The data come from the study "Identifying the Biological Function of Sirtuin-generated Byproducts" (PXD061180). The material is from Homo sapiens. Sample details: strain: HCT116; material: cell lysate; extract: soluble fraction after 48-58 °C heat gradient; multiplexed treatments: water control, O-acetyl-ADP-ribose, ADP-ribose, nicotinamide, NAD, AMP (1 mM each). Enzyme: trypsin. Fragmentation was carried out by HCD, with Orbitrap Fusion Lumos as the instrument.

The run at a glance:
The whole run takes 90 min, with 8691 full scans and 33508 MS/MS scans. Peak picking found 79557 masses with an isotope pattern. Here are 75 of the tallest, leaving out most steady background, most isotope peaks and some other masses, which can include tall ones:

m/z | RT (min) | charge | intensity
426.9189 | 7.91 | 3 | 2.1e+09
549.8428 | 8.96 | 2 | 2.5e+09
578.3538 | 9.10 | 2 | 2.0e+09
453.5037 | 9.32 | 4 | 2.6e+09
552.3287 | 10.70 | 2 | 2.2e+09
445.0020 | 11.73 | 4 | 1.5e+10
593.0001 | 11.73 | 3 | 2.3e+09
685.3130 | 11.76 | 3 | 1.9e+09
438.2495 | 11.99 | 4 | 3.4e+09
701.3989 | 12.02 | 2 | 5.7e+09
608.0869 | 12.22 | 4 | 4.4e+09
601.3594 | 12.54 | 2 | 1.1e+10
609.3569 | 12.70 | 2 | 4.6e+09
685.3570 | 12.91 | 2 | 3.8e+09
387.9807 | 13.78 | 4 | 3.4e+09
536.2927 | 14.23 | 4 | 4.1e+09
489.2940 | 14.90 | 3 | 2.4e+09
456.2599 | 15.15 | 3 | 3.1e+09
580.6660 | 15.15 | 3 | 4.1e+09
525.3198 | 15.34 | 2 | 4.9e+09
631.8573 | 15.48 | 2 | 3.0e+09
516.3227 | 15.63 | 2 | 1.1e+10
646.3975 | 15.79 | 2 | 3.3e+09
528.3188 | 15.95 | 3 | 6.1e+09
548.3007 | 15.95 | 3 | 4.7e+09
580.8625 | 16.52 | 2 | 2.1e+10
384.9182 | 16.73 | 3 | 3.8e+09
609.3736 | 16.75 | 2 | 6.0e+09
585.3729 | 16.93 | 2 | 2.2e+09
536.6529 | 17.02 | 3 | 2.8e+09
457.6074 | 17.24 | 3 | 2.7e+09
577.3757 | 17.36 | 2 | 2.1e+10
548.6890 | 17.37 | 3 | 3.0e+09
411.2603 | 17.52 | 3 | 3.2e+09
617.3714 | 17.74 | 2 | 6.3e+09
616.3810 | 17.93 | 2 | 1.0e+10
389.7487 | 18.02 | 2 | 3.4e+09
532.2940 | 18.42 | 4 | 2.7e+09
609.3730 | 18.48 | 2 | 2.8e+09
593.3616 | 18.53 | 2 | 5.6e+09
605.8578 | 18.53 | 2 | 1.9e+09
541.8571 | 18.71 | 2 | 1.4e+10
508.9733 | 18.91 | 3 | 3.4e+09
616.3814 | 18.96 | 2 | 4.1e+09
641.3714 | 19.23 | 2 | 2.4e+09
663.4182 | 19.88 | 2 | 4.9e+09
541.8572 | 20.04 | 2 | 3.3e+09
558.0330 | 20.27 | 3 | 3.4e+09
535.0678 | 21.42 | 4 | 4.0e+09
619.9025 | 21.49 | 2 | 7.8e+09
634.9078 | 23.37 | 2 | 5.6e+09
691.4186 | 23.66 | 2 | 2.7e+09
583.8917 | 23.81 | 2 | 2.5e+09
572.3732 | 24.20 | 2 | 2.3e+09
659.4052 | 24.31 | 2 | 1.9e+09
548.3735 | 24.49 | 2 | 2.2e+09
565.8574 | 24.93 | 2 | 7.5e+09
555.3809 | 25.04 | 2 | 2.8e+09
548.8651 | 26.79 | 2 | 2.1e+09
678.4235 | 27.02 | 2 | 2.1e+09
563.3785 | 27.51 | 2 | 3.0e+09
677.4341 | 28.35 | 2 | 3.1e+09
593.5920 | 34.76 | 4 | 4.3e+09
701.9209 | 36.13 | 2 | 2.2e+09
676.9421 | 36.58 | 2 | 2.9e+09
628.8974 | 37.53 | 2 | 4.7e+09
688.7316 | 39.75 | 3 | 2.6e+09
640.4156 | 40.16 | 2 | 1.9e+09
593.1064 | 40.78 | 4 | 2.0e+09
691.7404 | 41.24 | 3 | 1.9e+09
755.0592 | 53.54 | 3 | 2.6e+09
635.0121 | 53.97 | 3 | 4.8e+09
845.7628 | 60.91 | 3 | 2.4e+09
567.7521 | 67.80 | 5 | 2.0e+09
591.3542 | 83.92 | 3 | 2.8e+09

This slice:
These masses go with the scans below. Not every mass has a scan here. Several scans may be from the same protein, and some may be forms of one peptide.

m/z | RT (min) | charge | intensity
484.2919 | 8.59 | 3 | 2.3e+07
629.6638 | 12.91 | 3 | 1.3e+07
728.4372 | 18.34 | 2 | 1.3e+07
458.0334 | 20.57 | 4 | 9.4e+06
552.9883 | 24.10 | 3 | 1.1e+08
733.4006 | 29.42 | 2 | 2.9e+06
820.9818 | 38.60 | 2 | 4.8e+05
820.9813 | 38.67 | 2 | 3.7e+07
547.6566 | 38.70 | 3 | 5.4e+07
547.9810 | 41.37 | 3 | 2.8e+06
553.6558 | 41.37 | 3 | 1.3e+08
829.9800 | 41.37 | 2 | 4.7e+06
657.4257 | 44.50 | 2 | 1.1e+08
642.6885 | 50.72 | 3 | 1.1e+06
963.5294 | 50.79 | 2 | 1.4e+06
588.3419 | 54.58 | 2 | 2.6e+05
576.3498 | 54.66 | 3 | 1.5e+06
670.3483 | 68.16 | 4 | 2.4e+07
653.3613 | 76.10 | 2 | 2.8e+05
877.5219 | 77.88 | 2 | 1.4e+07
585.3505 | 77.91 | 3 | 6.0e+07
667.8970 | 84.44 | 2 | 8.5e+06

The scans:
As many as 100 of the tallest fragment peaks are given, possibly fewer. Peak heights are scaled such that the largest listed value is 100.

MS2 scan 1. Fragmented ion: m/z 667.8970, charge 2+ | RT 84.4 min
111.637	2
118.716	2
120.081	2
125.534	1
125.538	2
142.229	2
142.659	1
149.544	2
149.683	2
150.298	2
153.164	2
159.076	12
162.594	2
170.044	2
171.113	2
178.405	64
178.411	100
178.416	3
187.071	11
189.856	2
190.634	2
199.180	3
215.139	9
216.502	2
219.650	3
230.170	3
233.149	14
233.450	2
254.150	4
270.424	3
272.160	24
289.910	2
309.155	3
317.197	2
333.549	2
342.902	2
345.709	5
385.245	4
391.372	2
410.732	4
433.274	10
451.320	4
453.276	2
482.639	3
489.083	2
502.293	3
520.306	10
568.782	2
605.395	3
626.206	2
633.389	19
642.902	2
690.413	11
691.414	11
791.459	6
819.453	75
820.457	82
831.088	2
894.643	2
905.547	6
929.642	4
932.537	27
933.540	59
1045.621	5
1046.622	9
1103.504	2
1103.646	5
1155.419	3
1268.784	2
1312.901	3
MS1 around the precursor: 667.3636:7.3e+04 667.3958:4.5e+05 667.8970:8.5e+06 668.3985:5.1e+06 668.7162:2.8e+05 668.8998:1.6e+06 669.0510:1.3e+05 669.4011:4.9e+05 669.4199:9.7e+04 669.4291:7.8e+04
Interpretation: (tmtpro)-QSLGELIGTL
Match probability: 99%
Fragment ions: y(2)-H2O at 215.139; y(2) at 233.149; y(3)-H2O at 272.160; y(4)-H2O at 385.245; b(1) at 433.274; b(2)-H2O at 502.293; b(2) at 520.306; a(3) at 605.395; b(3) at 633.389; b(4) at 690.413; a(5) at 791.459; b(5) at 819.453; b(6) at 932.537; b(7) at 1045.621

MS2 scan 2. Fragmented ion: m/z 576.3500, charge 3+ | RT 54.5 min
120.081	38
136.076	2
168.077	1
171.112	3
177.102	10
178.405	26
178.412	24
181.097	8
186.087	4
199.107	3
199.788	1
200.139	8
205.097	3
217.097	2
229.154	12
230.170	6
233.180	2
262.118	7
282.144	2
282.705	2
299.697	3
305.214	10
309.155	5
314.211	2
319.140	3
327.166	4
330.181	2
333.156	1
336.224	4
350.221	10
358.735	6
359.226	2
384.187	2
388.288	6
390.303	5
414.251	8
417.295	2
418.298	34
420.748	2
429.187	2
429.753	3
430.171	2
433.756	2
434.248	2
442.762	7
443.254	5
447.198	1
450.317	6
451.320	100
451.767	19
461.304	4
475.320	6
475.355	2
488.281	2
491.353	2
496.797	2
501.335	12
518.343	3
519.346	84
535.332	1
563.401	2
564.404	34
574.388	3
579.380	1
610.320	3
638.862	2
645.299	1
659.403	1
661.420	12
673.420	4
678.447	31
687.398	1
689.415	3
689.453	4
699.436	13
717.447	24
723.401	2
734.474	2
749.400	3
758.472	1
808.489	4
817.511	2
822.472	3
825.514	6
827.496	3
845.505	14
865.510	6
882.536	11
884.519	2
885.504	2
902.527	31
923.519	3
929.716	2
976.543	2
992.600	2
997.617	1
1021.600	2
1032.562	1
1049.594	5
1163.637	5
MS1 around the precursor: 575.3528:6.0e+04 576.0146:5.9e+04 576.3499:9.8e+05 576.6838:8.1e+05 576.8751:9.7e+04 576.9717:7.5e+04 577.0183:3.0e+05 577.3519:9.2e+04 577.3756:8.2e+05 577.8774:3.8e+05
Interpretation: (tmtpro)-ITPTQGFNIK(tmtpro)
Match probability: 99%
Fragment ions: imm. F at 120.081; int(TP-CO) at 171.112; int(GF-CO) at 177.102; int(TP-H2O) at 181.097; int(QG) at 186.087; int(TP) at 199.107; int(GF) at 205.097; int(FN) at 262.118; y(2)++ at 282.705; cleaved tag at 305.214; int(PTQ-H2O) at 309.155; int(GFN) at 319.140; int(PTQ) at 327.166; int(QGF) at 333.156; int(PTQG) at 384.187; a(1) at 390.303; b(1) at 418.298; int(QGFN) at 447.198; y(1) at 451.320; a(2) at 491.353; b(2)-H2O at 501.335; b(2) at 519.346; y(2) at 564.404; int(PTQGFN) at 645.299; y(3)-NH3 at 661.420; y(3) at 678.447; a(4) at 689.453; b(4)-H2O at 699.436; b(4) at 717.447; y(4)-NH3 at 808.489; a(5) at 817.511; y(4) at 825.514; b(5)-H2O at 827.496; b(5) at 845.505; y(5)-NH3 at 865.510; y(5) at 882.536; b(6)-H2O at 884.519; b(6)-NH3 at 885.504; b(6) at 902.527; a(7) at 1021.600; b(7)-NH3 at 1032.562; b(7) at 1049.594; b(8) at 1163.637

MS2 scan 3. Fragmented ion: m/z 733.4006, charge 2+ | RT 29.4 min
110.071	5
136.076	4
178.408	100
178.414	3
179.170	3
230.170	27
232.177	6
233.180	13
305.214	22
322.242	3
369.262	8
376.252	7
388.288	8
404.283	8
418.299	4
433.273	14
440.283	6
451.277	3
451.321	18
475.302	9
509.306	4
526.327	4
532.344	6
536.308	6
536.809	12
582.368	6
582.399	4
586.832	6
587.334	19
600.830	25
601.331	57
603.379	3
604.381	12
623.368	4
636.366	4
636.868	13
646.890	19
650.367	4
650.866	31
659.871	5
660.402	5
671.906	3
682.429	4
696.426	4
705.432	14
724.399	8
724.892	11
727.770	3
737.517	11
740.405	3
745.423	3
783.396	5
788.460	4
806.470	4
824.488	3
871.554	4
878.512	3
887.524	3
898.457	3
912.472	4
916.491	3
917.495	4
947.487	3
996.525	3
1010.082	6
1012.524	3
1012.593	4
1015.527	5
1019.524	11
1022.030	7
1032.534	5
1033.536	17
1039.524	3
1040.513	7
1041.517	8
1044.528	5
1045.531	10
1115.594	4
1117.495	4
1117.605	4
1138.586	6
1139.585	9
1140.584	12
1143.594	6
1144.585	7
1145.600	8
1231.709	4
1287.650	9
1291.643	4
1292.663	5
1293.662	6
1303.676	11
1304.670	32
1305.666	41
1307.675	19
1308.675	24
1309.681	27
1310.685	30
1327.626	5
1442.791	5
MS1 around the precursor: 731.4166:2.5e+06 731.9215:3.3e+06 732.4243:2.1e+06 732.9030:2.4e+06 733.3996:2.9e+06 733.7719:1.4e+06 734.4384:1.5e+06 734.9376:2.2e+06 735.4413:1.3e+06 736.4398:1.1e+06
Interpretation: no confident match

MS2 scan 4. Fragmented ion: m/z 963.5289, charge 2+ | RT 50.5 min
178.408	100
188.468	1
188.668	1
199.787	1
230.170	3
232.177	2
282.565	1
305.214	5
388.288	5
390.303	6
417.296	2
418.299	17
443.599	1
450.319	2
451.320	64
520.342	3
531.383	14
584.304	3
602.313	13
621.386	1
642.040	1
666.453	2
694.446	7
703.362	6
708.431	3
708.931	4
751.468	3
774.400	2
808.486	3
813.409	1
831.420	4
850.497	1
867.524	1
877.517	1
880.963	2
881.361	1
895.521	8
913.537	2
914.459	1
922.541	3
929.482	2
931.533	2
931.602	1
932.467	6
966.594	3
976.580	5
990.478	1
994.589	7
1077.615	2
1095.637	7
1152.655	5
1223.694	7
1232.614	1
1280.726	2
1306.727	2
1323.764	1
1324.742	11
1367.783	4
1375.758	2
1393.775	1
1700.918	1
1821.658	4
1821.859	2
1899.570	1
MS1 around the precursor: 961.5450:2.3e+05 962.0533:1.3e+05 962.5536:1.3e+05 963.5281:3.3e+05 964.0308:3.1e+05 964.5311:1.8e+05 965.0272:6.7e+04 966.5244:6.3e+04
Interpretation: (tmtpro)-IIYGGSVTGATC(triox)K(tmtpro)
Match probability: 90%
Fragment ions: cleaved tag at 305.214; a(1) at 390.303; b(1) at 418.299; y(1) at 451.320; b(2) at 531.383; y(2)-H2O at 584.304; y(2) at 602.313; a(3) at 666.453; b(3) at 694.446; y(3) at 703.362; b(4) at 751.468; y(4) at 774.400; b(5) at 808.486; y(5)-H2O at 813.409; y(5) at 831.420; a(6) at 867.524; b(6)-H2O at 877.517; b(6) at 895.521; y(6)-H2O at 914.459; y(6) at 932.467; a(7) at 966.594; b(7)-H2O at 976.580; b(7) at 994.589; b(8) at 1095.637; b(9) at 1152.655; b(10) at 1223.694; y(10) at 1232.614; b(11)-H2O at 1306.727; b(11) at 1324.742

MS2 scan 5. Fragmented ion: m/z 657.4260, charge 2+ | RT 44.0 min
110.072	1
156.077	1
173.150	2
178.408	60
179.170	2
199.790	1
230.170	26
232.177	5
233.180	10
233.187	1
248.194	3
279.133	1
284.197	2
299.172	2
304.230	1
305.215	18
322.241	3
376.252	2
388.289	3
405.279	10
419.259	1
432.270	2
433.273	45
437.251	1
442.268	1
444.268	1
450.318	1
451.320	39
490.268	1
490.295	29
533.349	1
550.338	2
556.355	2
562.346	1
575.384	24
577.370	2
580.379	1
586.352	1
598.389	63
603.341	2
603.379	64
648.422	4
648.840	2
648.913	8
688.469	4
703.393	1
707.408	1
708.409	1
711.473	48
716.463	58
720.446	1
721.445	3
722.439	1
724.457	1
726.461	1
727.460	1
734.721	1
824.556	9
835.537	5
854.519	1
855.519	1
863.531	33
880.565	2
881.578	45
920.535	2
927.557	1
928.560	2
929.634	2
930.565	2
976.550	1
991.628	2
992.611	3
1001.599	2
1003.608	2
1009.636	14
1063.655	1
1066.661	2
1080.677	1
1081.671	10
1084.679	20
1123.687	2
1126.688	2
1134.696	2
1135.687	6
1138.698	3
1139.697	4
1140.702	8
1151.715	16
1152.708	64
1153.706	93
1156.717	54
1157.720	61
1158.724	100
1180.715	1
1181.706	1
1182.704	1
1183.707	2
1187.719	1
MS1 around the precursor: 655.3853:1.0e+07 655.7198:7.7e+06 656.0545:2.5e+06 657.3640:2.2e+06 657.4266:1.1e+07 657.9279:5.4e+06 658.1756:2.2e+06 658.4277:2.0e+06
Interpretation: (tmtpro)-AGGILFK(tmtpro)
Match probability: 99%
Fragment ions: int(GIL) at 284.197; cleaved tag at 305.215; b(1) at 376.252; a(2) at 405.279; b(2) at 433.273; y(1) at 451.320; b(3) at 490.295; a(4) at 575.384; y(2)-H2O at 580.379; y(2) at 598.389; b(4) at 603.379; p-H2O++ at 648.422; p-NH3++ at 648.913; a(5) at 688.469; y(3) at 711.473; b(5) at 716.463; y(4) at 824.556; a(6) at 835.537; b(6) at 863.531; y(5) at 881.578

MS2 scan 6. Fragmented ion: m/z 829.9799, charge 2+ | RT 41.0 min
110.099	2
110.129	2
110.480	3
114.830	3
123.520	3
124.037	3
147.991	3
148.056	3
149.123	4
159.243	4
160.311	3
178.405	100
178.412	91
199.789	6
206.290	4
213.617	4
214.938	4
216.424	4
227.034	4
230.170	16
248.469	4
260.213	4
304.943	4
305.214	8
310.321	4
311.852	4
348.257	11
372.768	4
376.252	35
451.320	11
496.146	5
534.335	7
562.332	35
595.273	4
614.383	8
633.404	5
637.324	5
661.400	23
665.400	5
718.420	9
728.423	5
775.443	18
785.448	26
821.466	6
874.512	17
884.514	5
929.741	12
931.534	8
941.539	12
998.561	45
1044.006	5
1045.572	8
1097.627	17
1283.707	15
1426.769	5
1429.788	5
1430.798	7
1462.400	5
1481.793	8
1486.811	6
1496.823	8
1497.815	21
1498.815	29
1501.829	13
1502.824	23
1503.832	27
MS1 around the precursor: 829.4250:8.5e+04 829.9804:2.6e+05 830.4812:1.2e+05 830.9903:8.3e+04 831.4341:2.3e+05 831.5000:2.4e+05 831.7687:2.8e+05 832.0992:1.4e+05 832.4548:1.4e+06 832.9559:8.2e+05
Interpretation: (tmtpro)-AWVGGVGNYK(tmtpro)
Match probability: 99%
Fragment ions: cleaved tag at 305.214; a(1) at 348.257; b(1) at 376.252; y(1) at 451.320; a(2) at 534.335; b(2) at 562.332; y(2) at 614.383; a(3) at 633.404; b(3) at 661.400; b(4) at 718.420; y(3) at 728.423; b(5) at 775.443; y(4) at 785.448; p-NH3++ at 821.466; b(6) at 874.512; y(5) at 884.514; b(7) at 931.534; y(6) at 941.539; y(7) at 998.561; b(8) at 1045.572; y(8) at 1097.627; y(9) at 1283.707

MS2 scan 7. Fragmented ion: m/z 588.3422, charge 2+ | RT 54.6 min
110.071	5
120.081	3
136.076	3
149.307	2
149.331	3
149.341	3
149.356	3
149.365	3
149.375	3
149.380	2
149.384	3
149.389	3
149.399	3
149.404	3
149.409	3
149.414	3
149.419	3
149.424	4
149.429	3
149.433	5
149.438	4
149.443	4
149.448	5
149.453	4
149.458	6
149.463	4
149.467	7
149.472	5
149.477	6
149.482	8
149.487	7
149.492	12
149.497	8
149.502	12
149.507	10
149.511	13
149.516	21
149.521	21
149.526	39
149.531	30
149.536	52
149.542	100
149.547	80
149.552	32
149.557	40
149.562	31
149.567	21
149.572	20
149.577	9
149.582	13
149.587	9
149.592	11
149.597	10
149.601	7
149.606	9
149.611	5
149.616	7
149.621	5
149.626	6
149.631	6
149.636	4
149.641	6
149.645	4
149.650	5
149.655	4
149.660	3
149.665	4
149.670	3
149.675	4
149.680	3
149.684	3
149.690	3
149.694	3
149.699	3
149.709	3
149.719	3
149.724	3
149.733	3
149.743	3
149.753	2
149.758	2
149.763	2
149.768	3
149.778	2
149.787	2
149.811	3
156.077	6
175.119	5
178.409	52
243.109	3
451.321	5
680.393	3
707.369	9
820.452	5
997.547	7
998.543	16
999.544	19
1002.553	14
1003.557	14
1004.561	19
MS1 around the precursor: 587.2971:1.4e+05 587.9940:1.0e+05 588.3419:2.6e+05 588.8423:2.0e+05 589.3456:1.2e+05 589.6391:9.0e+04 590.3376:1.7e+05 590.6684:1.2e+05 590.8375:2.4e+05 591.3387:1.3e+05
Interpretation: no reliable match

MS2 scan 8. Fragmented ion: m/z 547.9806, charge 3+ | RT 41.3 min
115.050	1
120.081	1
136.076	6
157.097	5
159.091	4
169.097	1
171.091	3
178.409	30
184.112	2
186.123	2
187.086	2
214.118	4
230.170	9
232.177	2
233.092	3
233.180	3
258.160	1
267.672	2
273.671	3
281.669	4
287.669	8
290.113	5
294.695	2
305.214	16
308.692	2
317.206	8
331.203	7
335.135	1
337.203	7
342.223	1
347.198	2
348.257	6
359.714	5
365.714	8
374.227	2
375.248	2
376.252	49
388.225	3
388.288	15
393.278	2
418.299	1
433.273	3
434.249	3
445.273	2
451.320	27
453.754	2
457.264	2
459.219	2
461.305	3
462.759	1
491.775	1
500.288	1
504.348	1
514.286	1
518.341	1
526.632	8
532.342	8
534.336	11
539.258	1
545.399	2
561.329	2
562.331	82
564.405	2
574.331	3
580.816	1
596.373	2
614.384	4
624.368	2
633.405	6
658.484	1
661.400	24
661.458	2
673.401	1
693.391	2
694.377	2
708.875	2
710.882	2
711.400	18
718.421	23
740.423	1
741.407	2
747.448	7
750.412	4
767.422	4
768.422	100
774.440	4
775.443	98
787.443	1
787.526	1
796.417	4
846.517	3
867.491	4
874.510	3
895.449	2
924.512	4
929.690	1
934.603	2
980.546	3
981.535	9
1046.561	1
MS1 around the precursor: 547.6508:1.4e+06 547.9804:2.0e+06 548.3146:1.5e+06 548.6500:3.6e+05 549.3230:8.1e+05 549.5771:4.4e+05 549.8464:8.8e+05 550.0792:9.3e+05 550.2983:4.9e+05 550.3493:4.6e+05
Against scan 6, the neutral mass is about 17.03 Da lighter. Shared peaks include that scan's b(1), b(2), b(3), b(4), b(5), b(6), y(1) and y(2). Moved by the same mass: scan 6's y(3) to 711.400, y(4) to 768.422, y(5) to 867.491, y(6) to 924.512, y(7) to 981.535.
Interpretation: (tmtpro)-AWVGGVGN(-nh3)YK(tmtpro)
Match probability: 75%
Lower-ranked matches: something else [25%]
Fragment ions: int(GG) at 115.050; imm. Y at 136.076; int(VG) at 157.097; imm. W at 159.091; int(VGG) at 214.118; cleaved tag at 305.214; a(1) at 348.257; b(1) at 376.252; y(5)++ at 434.249; y(1) at 451.320; y(6)++ at 462.759; a(2) at 534.336; b(2) at 562.331; y(2)-H2O at 596.373; y(2) at 614.384; a(3) at 633.405; b(3) at 661.400; y(3)-H2O at 693.391; y(3)-NH3 at 694.377; y(3) at 711.400; b(4) at 718.421; a(5) at 747.448; y(4)-H2O at 750.412; y(4) at 768.422; b(5) at 775.443; a(6) at 846.517; y(5) at 867.491; b(6) at 874.510; y(6) at 924.512; y(7) at 981.535

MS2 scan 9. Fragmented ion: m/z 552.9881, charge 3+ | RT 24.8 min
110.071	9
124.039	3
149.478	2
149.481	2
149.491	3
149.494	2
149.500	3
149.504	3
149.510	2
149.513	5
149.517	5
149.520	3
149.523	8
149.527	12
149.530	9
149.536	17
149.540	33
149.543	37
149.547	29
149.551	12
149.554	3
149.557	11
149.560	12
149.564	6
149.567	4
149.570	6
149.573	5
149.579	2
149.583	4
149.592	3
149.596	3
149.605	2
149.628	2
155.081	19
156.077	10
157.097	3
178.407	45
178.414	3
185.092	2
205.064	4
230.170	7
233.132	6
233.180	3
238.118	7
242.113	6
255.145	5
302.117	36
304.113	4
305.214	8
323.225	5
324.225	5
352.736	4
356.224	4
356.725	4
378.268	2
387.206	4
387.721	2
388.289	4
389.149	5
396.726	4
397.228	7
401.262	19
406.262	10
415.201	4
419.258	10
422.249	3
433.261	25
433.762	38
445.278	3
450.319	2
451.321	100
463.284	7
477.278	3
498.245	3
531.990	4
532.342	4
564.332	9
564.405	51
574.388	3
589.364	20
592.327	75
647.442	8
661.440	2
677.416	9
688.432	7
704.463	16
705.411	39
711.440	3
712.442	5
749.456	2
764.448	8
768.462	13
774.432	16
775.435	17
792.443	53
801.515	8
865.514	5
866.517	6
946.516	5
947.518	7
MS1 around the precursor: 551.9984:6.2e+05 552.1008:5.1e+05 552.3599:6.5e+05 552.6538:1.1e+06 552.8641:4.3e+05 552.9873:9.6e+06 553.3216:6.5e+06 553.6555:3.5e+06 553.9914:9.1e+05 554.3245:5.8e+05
Interpretation: (tmtpro)-TGEISPGM(ox)IK(tmtpro)
Match probability: 99%
Fragment ions: int(SPG) at 242.113; int(PGM(ox)) at 302.117; cleaved tag at 305.214; y(3)-CH4SO++ at 324.225; y(3)++ at 356.224; a(1) at 378.268; int(SPGM(ox)) at 389.149; y(5)-CH4SO++ at 401.262; b(1) at 406.262; int(PGM(ox)I) at 415.201; y(5)++ at 433.261; b(2)-H2O at 445.278; y(1) at 451.321; b(2) at 463.284; a(3) at 564.332; y(2) at 564.405; b(3) at 592.327; y(3)-CH4SO at 647.442; a(4) at 677.416; y(4)-CH4SO at 704.463; b(4) at 705.411; y(3) at 711.440; a(5) at 764.448; y(4) at 768.462; b(5)-H2O at 774.432; b(5) at 792.443; y(5)-CH4SO at 801.515; y(5) at 865.514; y(5) isotope at 866.517; b(7) at 946.516

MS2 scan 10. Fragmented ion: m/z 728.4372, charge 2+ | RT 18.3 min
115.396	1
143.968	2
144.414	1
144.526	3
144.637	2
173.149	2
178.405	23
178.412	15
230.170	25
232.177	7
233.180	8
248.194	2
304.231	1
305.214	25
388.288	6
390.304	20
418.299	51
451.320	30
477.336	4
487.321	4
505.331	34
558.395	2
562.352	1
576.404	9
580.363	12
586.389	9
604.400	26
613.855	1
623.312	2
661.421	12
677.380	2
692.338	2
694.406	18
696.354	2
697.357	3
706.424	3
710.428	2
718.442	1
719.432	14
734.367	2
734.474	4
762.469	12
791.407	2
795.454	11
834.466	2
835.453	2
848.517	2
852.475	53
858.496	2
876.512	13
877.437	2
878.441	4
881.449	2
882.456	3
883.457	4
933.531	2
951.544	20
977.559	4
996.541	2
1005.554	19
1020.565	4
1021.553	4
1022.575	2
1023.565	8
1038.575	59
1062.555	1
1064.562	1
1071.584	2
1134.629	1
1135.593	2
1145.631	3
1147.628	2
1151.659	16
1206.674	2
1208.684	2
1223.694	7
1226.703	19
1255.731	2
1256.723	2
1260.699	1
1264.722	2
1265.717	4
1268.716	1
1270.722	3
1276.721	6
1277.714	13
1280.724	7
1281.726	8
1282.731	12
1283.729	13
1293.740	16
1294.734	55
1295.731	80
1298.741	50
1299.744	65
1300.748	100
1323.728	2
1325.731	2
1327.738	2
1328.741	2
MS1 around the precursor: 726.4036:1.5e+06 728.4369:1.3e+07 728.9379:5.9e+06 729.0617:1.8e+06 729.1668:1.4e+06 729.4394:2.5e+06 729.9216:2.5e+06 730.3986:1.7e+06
Interpretation: (tmtpro)-LSVGTNEK(tmtpro)
Match probability: 99%
Fragment ions: cleaved tag at 305.214; a(1) at 390.304; b(1) at 418.299; y(1) at 451.320; a(2) at 477.336; b(2)-H2O at 487.321; b(2) at 505.331; y(2)-H2O at 562.352; a(3) at 576.404; y(2) at 580.363; b(3)-H2O at 586.389; b(3) at 604.400; b(4) at 661.421; y(3)-NH3 at 677.380; y(3) at 694.406; p-H2O++ at 719.432; a(5) at 734.474; b(5) at 762.469; y(4) at 795.454; y(5)-H2O at 834.466; y(5)-NH3 at 835.453; a(6) at 848.517; y(5) at 852.475; b(6)-H2O at 858.496; b(6) at 876.512; y(6)-H2O at 933.531; y(6) at 951.544; a(7) at 977.559; b(7) at 1005.554; y(7)-H2O at 1020.565; y(7)-NH3 at 1021.553; y(7) at 1038.575

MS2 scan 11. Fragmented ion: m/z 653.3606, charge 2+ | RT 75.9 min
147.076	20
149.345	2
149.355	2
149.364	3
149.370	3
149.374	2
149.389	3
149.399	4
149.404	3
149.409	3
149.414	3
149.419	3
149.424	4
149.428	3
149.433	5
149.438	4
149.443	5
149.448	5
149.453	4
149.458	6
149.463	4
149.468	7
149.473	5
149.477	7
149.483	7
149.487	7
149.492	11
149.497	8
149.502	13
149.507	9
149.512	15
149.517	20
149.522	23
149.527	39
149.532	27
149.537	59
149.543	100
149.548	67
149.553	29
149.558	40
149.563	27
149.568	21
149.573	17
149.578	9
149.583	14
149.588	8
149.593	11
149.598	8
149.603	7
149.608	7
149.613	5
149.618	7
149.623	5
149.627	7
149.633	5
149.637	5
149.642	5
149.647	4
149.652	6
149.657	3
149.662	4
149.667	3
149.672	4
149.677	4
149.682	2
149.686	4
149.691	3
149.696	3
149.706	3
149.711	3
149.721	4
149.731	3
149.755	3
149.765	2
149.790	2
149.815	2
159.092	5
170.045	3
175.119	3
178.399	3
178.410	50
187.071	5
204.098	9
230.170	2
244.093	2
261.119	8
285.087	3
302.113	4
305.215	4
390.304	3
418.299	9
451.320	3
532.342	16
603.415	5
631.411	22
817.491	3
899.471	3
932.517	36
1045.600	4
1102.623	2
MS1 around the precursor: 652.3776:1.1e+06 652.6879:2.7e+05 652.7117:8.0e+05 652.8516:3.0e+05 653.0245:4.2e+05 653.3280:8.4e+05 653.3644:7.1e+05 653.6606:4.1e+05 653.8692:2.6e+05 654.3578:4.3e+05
Interpretation: (tmtpro)-LNVWDIGGQ
Match probability: 90%
Fragment ions: y(1) at 147.076; imm. W at 159.092; y(2)-NH3 at 187.071; y(2) at 204.098; y(3)-NH3 at 244.093; y(3) at 261.119; cleaved tag at 305.215; a(1) at 390.304; b(1) at 418.299; b(2) at 532.342; a(3) at 603.415; b(3) at 631.411; b(4) at 817.491; b(5) at 932.517; b(6) at 1045.600; b(7) at 1102.623

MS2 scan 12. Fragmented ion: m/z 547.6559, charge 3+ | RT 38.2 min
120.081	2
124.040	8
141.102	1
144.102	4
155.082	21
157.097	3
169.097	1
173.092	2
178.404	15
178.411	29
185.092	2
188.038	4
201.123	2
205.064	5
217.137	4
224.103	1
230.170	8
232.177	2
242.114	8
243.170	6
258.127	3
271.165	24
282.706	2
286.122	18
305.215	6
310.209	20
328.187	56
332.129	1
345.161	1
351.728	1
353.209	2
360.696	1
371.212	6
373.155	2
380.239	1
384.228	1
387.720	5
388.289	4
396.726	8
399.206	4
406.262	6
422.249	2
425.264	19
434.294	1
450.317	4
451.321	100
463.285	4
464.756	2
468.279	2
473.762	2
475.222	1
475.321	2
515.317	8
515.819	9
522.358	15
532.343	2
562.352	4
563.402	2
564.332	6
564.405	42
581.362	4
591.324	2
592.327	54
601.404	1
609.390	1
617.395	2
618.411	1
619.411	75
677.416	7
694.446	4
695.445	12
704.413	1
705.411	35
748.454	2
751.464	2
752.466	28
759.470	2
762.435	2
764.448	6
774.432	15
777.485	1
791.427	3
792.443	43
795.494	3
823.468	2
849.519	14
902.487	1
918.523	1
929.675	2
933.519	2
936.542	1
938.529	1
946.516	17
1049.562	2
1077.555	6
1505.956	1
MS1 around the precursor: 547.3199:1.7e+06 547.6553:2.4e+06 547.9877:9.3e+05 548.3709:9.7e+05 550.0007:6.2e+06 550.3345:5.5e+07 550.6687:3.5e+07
Relative to scan 9, this peptide measures about 16.00 Da lighter. The peaks in common include scan 9's b(1), b(2), b(3), b(4), b(5), b(7), y(1) and y(2). Shifted by that mass, divided by the ion's charge: scan 9's y(3) to 695.445, y(4) to 752.466, y(5) to 849.519, y(5)++ to 425.264.
Interpretation: (tmtpro)-TGEISPGMIK(tmtpro)
Match probability: 99%
Fragment ions: int(PG) at 155.082; int(SP-CO) at 157.097; int(SP) at 185.092; int(IS) at 201.123; int(SPG-H2O) at 224.103; int(SPG) at 242.114; y(2)++ at 282.706; int(PGM) at 286.122; cleaved tag at 305.215; int(SPGM) at 373.155; int(PGMI) at 399.206; b(1) at 406.262; y(5)++ at 425.264; y(1)-NH3 at 434.294; y(1) at 451.321; b(2) at 463.285; a(3) at 564.332; y(2) at 564.405; b(3) at 592.327; a(4) at 677.416; y(3) at 695.445; b(4) at 705.411; y(4) at 752.466; a(5) at 764.448; b(5)-H2O at 774.432; b(5) at 792.443; y(5) at 849.519; a(7) at 918.523; b(7) at 946.516; a(8) at 1049.562; b(8) at 1077.555

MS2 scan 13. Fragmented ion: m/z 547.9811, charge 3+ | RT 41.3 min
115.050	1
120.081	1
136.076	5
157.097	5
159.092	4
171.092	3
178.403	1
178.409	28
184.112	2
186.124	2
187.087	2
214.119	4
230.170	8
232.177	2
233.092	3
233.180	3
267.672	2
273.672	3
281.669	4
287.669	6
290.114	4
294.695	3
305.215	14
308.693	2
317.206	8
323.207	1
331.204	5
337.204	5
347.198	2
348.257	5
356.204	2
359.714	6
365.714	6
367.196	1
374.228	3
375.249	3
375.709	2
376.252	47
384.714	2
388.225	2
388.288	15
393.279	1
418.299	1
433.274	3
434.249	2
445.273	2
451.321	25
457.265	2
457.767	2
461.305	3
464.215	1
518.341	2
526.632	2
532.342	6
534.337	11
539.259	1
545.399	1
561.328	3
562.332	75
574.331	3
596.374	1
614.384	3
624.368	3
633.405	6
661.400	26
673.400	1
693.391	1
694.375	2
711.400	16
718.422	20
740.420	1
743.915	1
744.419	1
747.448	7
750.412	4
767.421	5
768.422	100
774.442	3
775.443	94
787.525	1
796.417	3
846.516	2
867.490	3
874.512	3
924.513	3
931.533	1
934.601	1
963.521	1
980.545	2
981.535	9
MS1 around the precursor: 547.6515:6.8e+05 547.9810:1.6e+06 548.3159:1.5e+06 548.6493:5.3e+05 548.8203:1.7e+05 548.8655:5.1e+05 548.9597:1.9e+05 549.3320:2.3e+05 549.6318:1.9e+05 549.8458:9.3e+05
Against scan 6, this peptide measures about 17.02 Da lighter. The peaks in common include that scan's b(2), b(3), b(4), b(5), b(6), b(7), y(1) and y(2). Moved by the same mass: that scan's y(3) to 711.400, y(4) to 768.422, y(5) to 867.490, y(6) to 924.513, y(7) to 981.535.
Interpretation: (tmtpro)-AWVGGVGN(-nh3)YK(tmtpro)
Match probability: 90%
Fragment ions: int(GG) at 115.050; imm. Y at 136.076; int(VG) at 157.097; imm. W at 159.092; int(VGG) at 214.119; cleaved tag at 305.215; a(1) at 348.257; y(3)++ at 356.204; b(1) at 376.252; y(4)++ at 384.714; y(5)++ at 434.249; y(1) at 451.321; a(2) at 534.337; b(2) at 562.332; y(2)-H2O at 596.374; y(2) at 614.384; a(3) at 633.405; b(3) at 661.400; y(3)-H2O at 693.391; y(3)-NH3 at 694.375; y(3) at 711.400; b(4) at 718.422; a(5) at 747.448; y(4)-H2O at 750.412; y(4) at 768.422; b(5) at 775.443; a(6) at 846.516; y(5) at 867.490; b(6) at 874.512; y(6) at 924.513; b(7) at 931.533; y(7) at 981.535

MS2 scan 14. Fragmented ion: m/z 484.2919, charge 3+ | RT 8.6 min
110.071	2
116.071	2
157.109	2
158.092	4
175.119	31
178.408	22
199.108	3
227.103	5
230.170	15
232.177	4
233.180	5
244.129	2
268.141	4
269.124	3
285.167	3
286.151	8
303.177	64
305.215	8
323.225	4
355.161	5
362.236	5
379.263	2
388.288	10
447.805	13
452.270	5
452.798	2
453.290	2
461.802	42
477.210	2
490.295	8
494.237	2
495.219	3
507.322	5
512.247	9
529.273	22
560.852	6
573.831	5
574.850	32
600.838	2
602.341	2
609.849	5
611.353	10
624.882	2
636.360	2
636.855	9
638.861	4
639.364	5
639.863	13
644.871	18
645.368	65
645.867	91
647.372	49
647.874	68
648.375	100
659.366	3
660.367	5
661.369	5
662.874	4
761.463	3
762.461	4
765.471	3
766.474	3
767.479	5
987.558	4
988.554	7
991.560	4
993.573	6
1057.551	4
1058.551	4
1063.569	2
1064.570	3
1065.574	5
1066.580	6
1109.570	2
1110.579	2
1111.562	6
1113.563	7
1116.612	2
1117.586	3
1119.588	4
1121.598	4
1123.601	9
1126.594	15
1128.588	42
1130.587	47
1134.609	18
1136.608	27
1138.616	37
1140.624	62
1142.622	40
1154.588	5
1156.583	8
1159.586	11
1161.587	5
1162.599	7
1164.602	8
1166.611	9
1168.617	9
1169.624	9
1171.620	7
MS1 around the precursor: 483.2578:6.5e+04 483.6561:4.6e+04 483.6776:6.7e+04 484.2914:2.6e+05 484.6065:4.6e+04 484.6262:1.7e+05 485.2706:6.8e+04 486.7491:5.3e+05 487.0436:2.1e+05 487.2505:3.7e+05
Interpretation: (tmtpro)-GQK(tmtpro)PEQR
Match probability: 95%
Fragment ions: y(1)-H2O at 157.109; y(1)-NH3 at 158.092; y(1) at 175.119; y(2)-H2O at 285.167; y(2)-NH3 at 286.151; y(2) at 303.177; cleaved tag at 305.215; b(1) at 362.236; b(3)-H2O++ at 452.798; b(3)-NH3++ at 453.290; b(3)++ at 461.802; b(2) at 490.295; y(4)-NH3 at 512.247; y(4) at 529.273; b(5)++ at 574.850

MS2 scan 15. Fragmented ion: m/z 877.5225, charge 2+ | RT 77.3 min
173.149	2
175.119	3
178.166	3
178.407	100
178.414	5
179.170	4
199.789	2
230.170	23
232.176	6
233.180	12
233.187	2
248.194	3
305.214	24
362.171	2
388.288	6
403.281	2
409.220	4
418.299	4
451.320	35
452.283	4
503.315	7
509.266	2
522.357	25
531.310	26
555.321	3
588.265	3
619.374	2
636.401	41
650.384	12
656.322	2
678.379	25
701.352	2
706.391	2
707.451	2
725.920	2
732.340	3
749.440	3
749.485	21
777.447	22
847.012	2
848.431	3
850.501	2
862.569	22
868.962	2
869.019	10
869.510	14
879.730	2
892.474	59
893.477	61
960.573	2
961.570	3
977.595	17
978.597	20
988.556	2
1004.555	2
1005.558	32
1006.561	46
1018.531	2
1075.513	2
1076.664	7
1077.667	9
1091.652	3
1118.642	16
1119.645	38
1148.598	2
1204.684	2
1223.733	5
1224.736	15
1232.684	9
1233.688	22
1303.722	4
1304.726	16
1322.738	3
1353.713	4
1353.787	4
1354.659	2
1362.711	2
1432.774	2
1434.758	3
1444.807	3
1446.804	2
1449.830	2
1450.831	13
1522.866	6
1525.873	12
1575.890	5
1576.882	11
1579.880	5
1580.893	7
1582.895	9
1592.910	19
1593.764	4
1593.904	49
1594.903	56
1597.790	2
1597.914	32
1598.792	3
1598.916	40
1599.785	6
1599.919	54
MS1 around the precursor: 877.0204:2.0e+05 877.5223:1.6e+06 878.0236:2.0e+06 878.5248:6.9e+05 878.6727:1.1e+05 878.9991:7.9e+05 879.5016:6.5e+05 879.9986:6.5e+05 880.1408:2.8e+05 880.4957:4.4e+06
Interpretation: (tmtpro)-PEFVDIINAK(tmtpro)
Match probability: 99%
Fragment ions: cleaved tag at 305.214; int(FVD) at 362.171; y(1) at 451.320; a(2) at 503.315; y(2) at 522.357; b(2) at 531.310; y(3)-NH3 at 619.374; y(3) at 636.401; a(3) at 650.384; b(3) at 678.379; y(4) at 749.485; b(4) at 777.447; y(5) at 862.569; b(5) at 892.474; b(5) isotope at 893.477; y(6)-NH3 at 960.573; y(6) at 977.595; y(6) isotope at 978.597; b(6) at 1005.558; y(7) at 1076.664; y(7) isotope at 1077.667; b(7) at 1118.642; a(8) at 1204.684; y(8) at 1223.733; b(8) at 1232.684; b(9) at 1303.722

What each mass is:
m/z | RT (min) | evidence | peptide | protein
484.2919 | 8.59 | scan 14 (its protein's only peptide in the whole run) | (tmtpro)-GQK(tmtpro)PEQR | H1-10 (rests on one peptide)
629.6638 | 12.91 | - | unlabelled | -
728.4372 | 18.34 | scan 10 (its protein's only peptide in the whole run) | (tmtpro)-LSVGTNEK(tmtpro) | RFC5 (rests on one peptide)
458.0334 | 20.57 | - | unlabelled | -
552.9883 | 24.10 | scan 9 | (tmtpro)-TGEISPGM(ox)IK(tmtpro) | TPI1
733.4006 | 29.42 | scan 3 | unlabelled | -
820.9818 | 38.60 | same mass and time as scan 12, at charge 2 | (tmtpro)-TGEISPGMIK(tmtpro) | TPI1
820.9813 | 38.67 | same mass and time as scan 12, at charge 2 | (tmtpro)-TGEISPGMIK(tmtpro) | TPI1
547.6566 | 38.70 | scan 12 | (tmtpro)-TGEISPGMIK(tmtpro) | TPI1
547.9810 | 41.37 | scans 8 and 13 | (tmtpro)-AWVGGVGN(-nh3)YK(tmtpro) | BCAT2
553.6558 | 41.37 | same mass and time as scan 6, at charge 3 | (tmtpro)-AWVGGVGNYK(tmtpro) | BCAT2
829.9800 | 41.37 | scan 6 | (tmtpro)-AWVGGVGNYK(tmtpro) | BCAT2
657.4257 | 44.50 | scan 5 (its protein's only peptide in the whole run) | (tmtpro)-AGGILFK(tmtpro) | CHAF1A (rests on one peptide)
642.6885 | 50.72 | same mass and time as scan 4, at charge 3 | (tmtpro)-IIYGGSVTGATC(triox)K(tmtpro) | TPI1
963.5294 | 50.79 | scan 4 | (tmtpro)-IIYGGSVTGATC(triox)K(tmtpro) | TPI1
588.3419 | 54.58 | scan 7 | unlabelled | -
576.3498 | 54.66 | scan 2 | (tmtpro)-ITPTQGFNIK(tmtpro) | ARL3
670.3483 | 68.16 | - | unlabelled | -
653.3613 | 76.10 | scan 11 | (tmtpro)-LNVWDIGGQ | ARL3
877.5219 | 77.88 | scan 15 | (tmtpro)-PEFVDIINAK(tmtpro) | TPI1
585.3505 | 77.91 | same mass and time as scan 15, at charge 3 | (tmtpro)-PEFVDIINAK(tmtpro) | TPI1
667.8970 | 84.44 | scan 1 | (tmtpro)-QSLGELIGTL | TPI1

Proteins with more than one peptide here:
- Scans 1, 4, 9, 12 and 15: 4 peptides of Triosephosphate isomerase (TPI1, P60174). These scans cover residues 20-29, 76-85, 207-219 and 239-248 of its 249 residues.
- Scans 2 and 11: 2 peptides of ADP-ribosylation factor-like protein 3 (ARL3, P36405). These scans cover residues 45-54 and 63-71 of its 182 residues.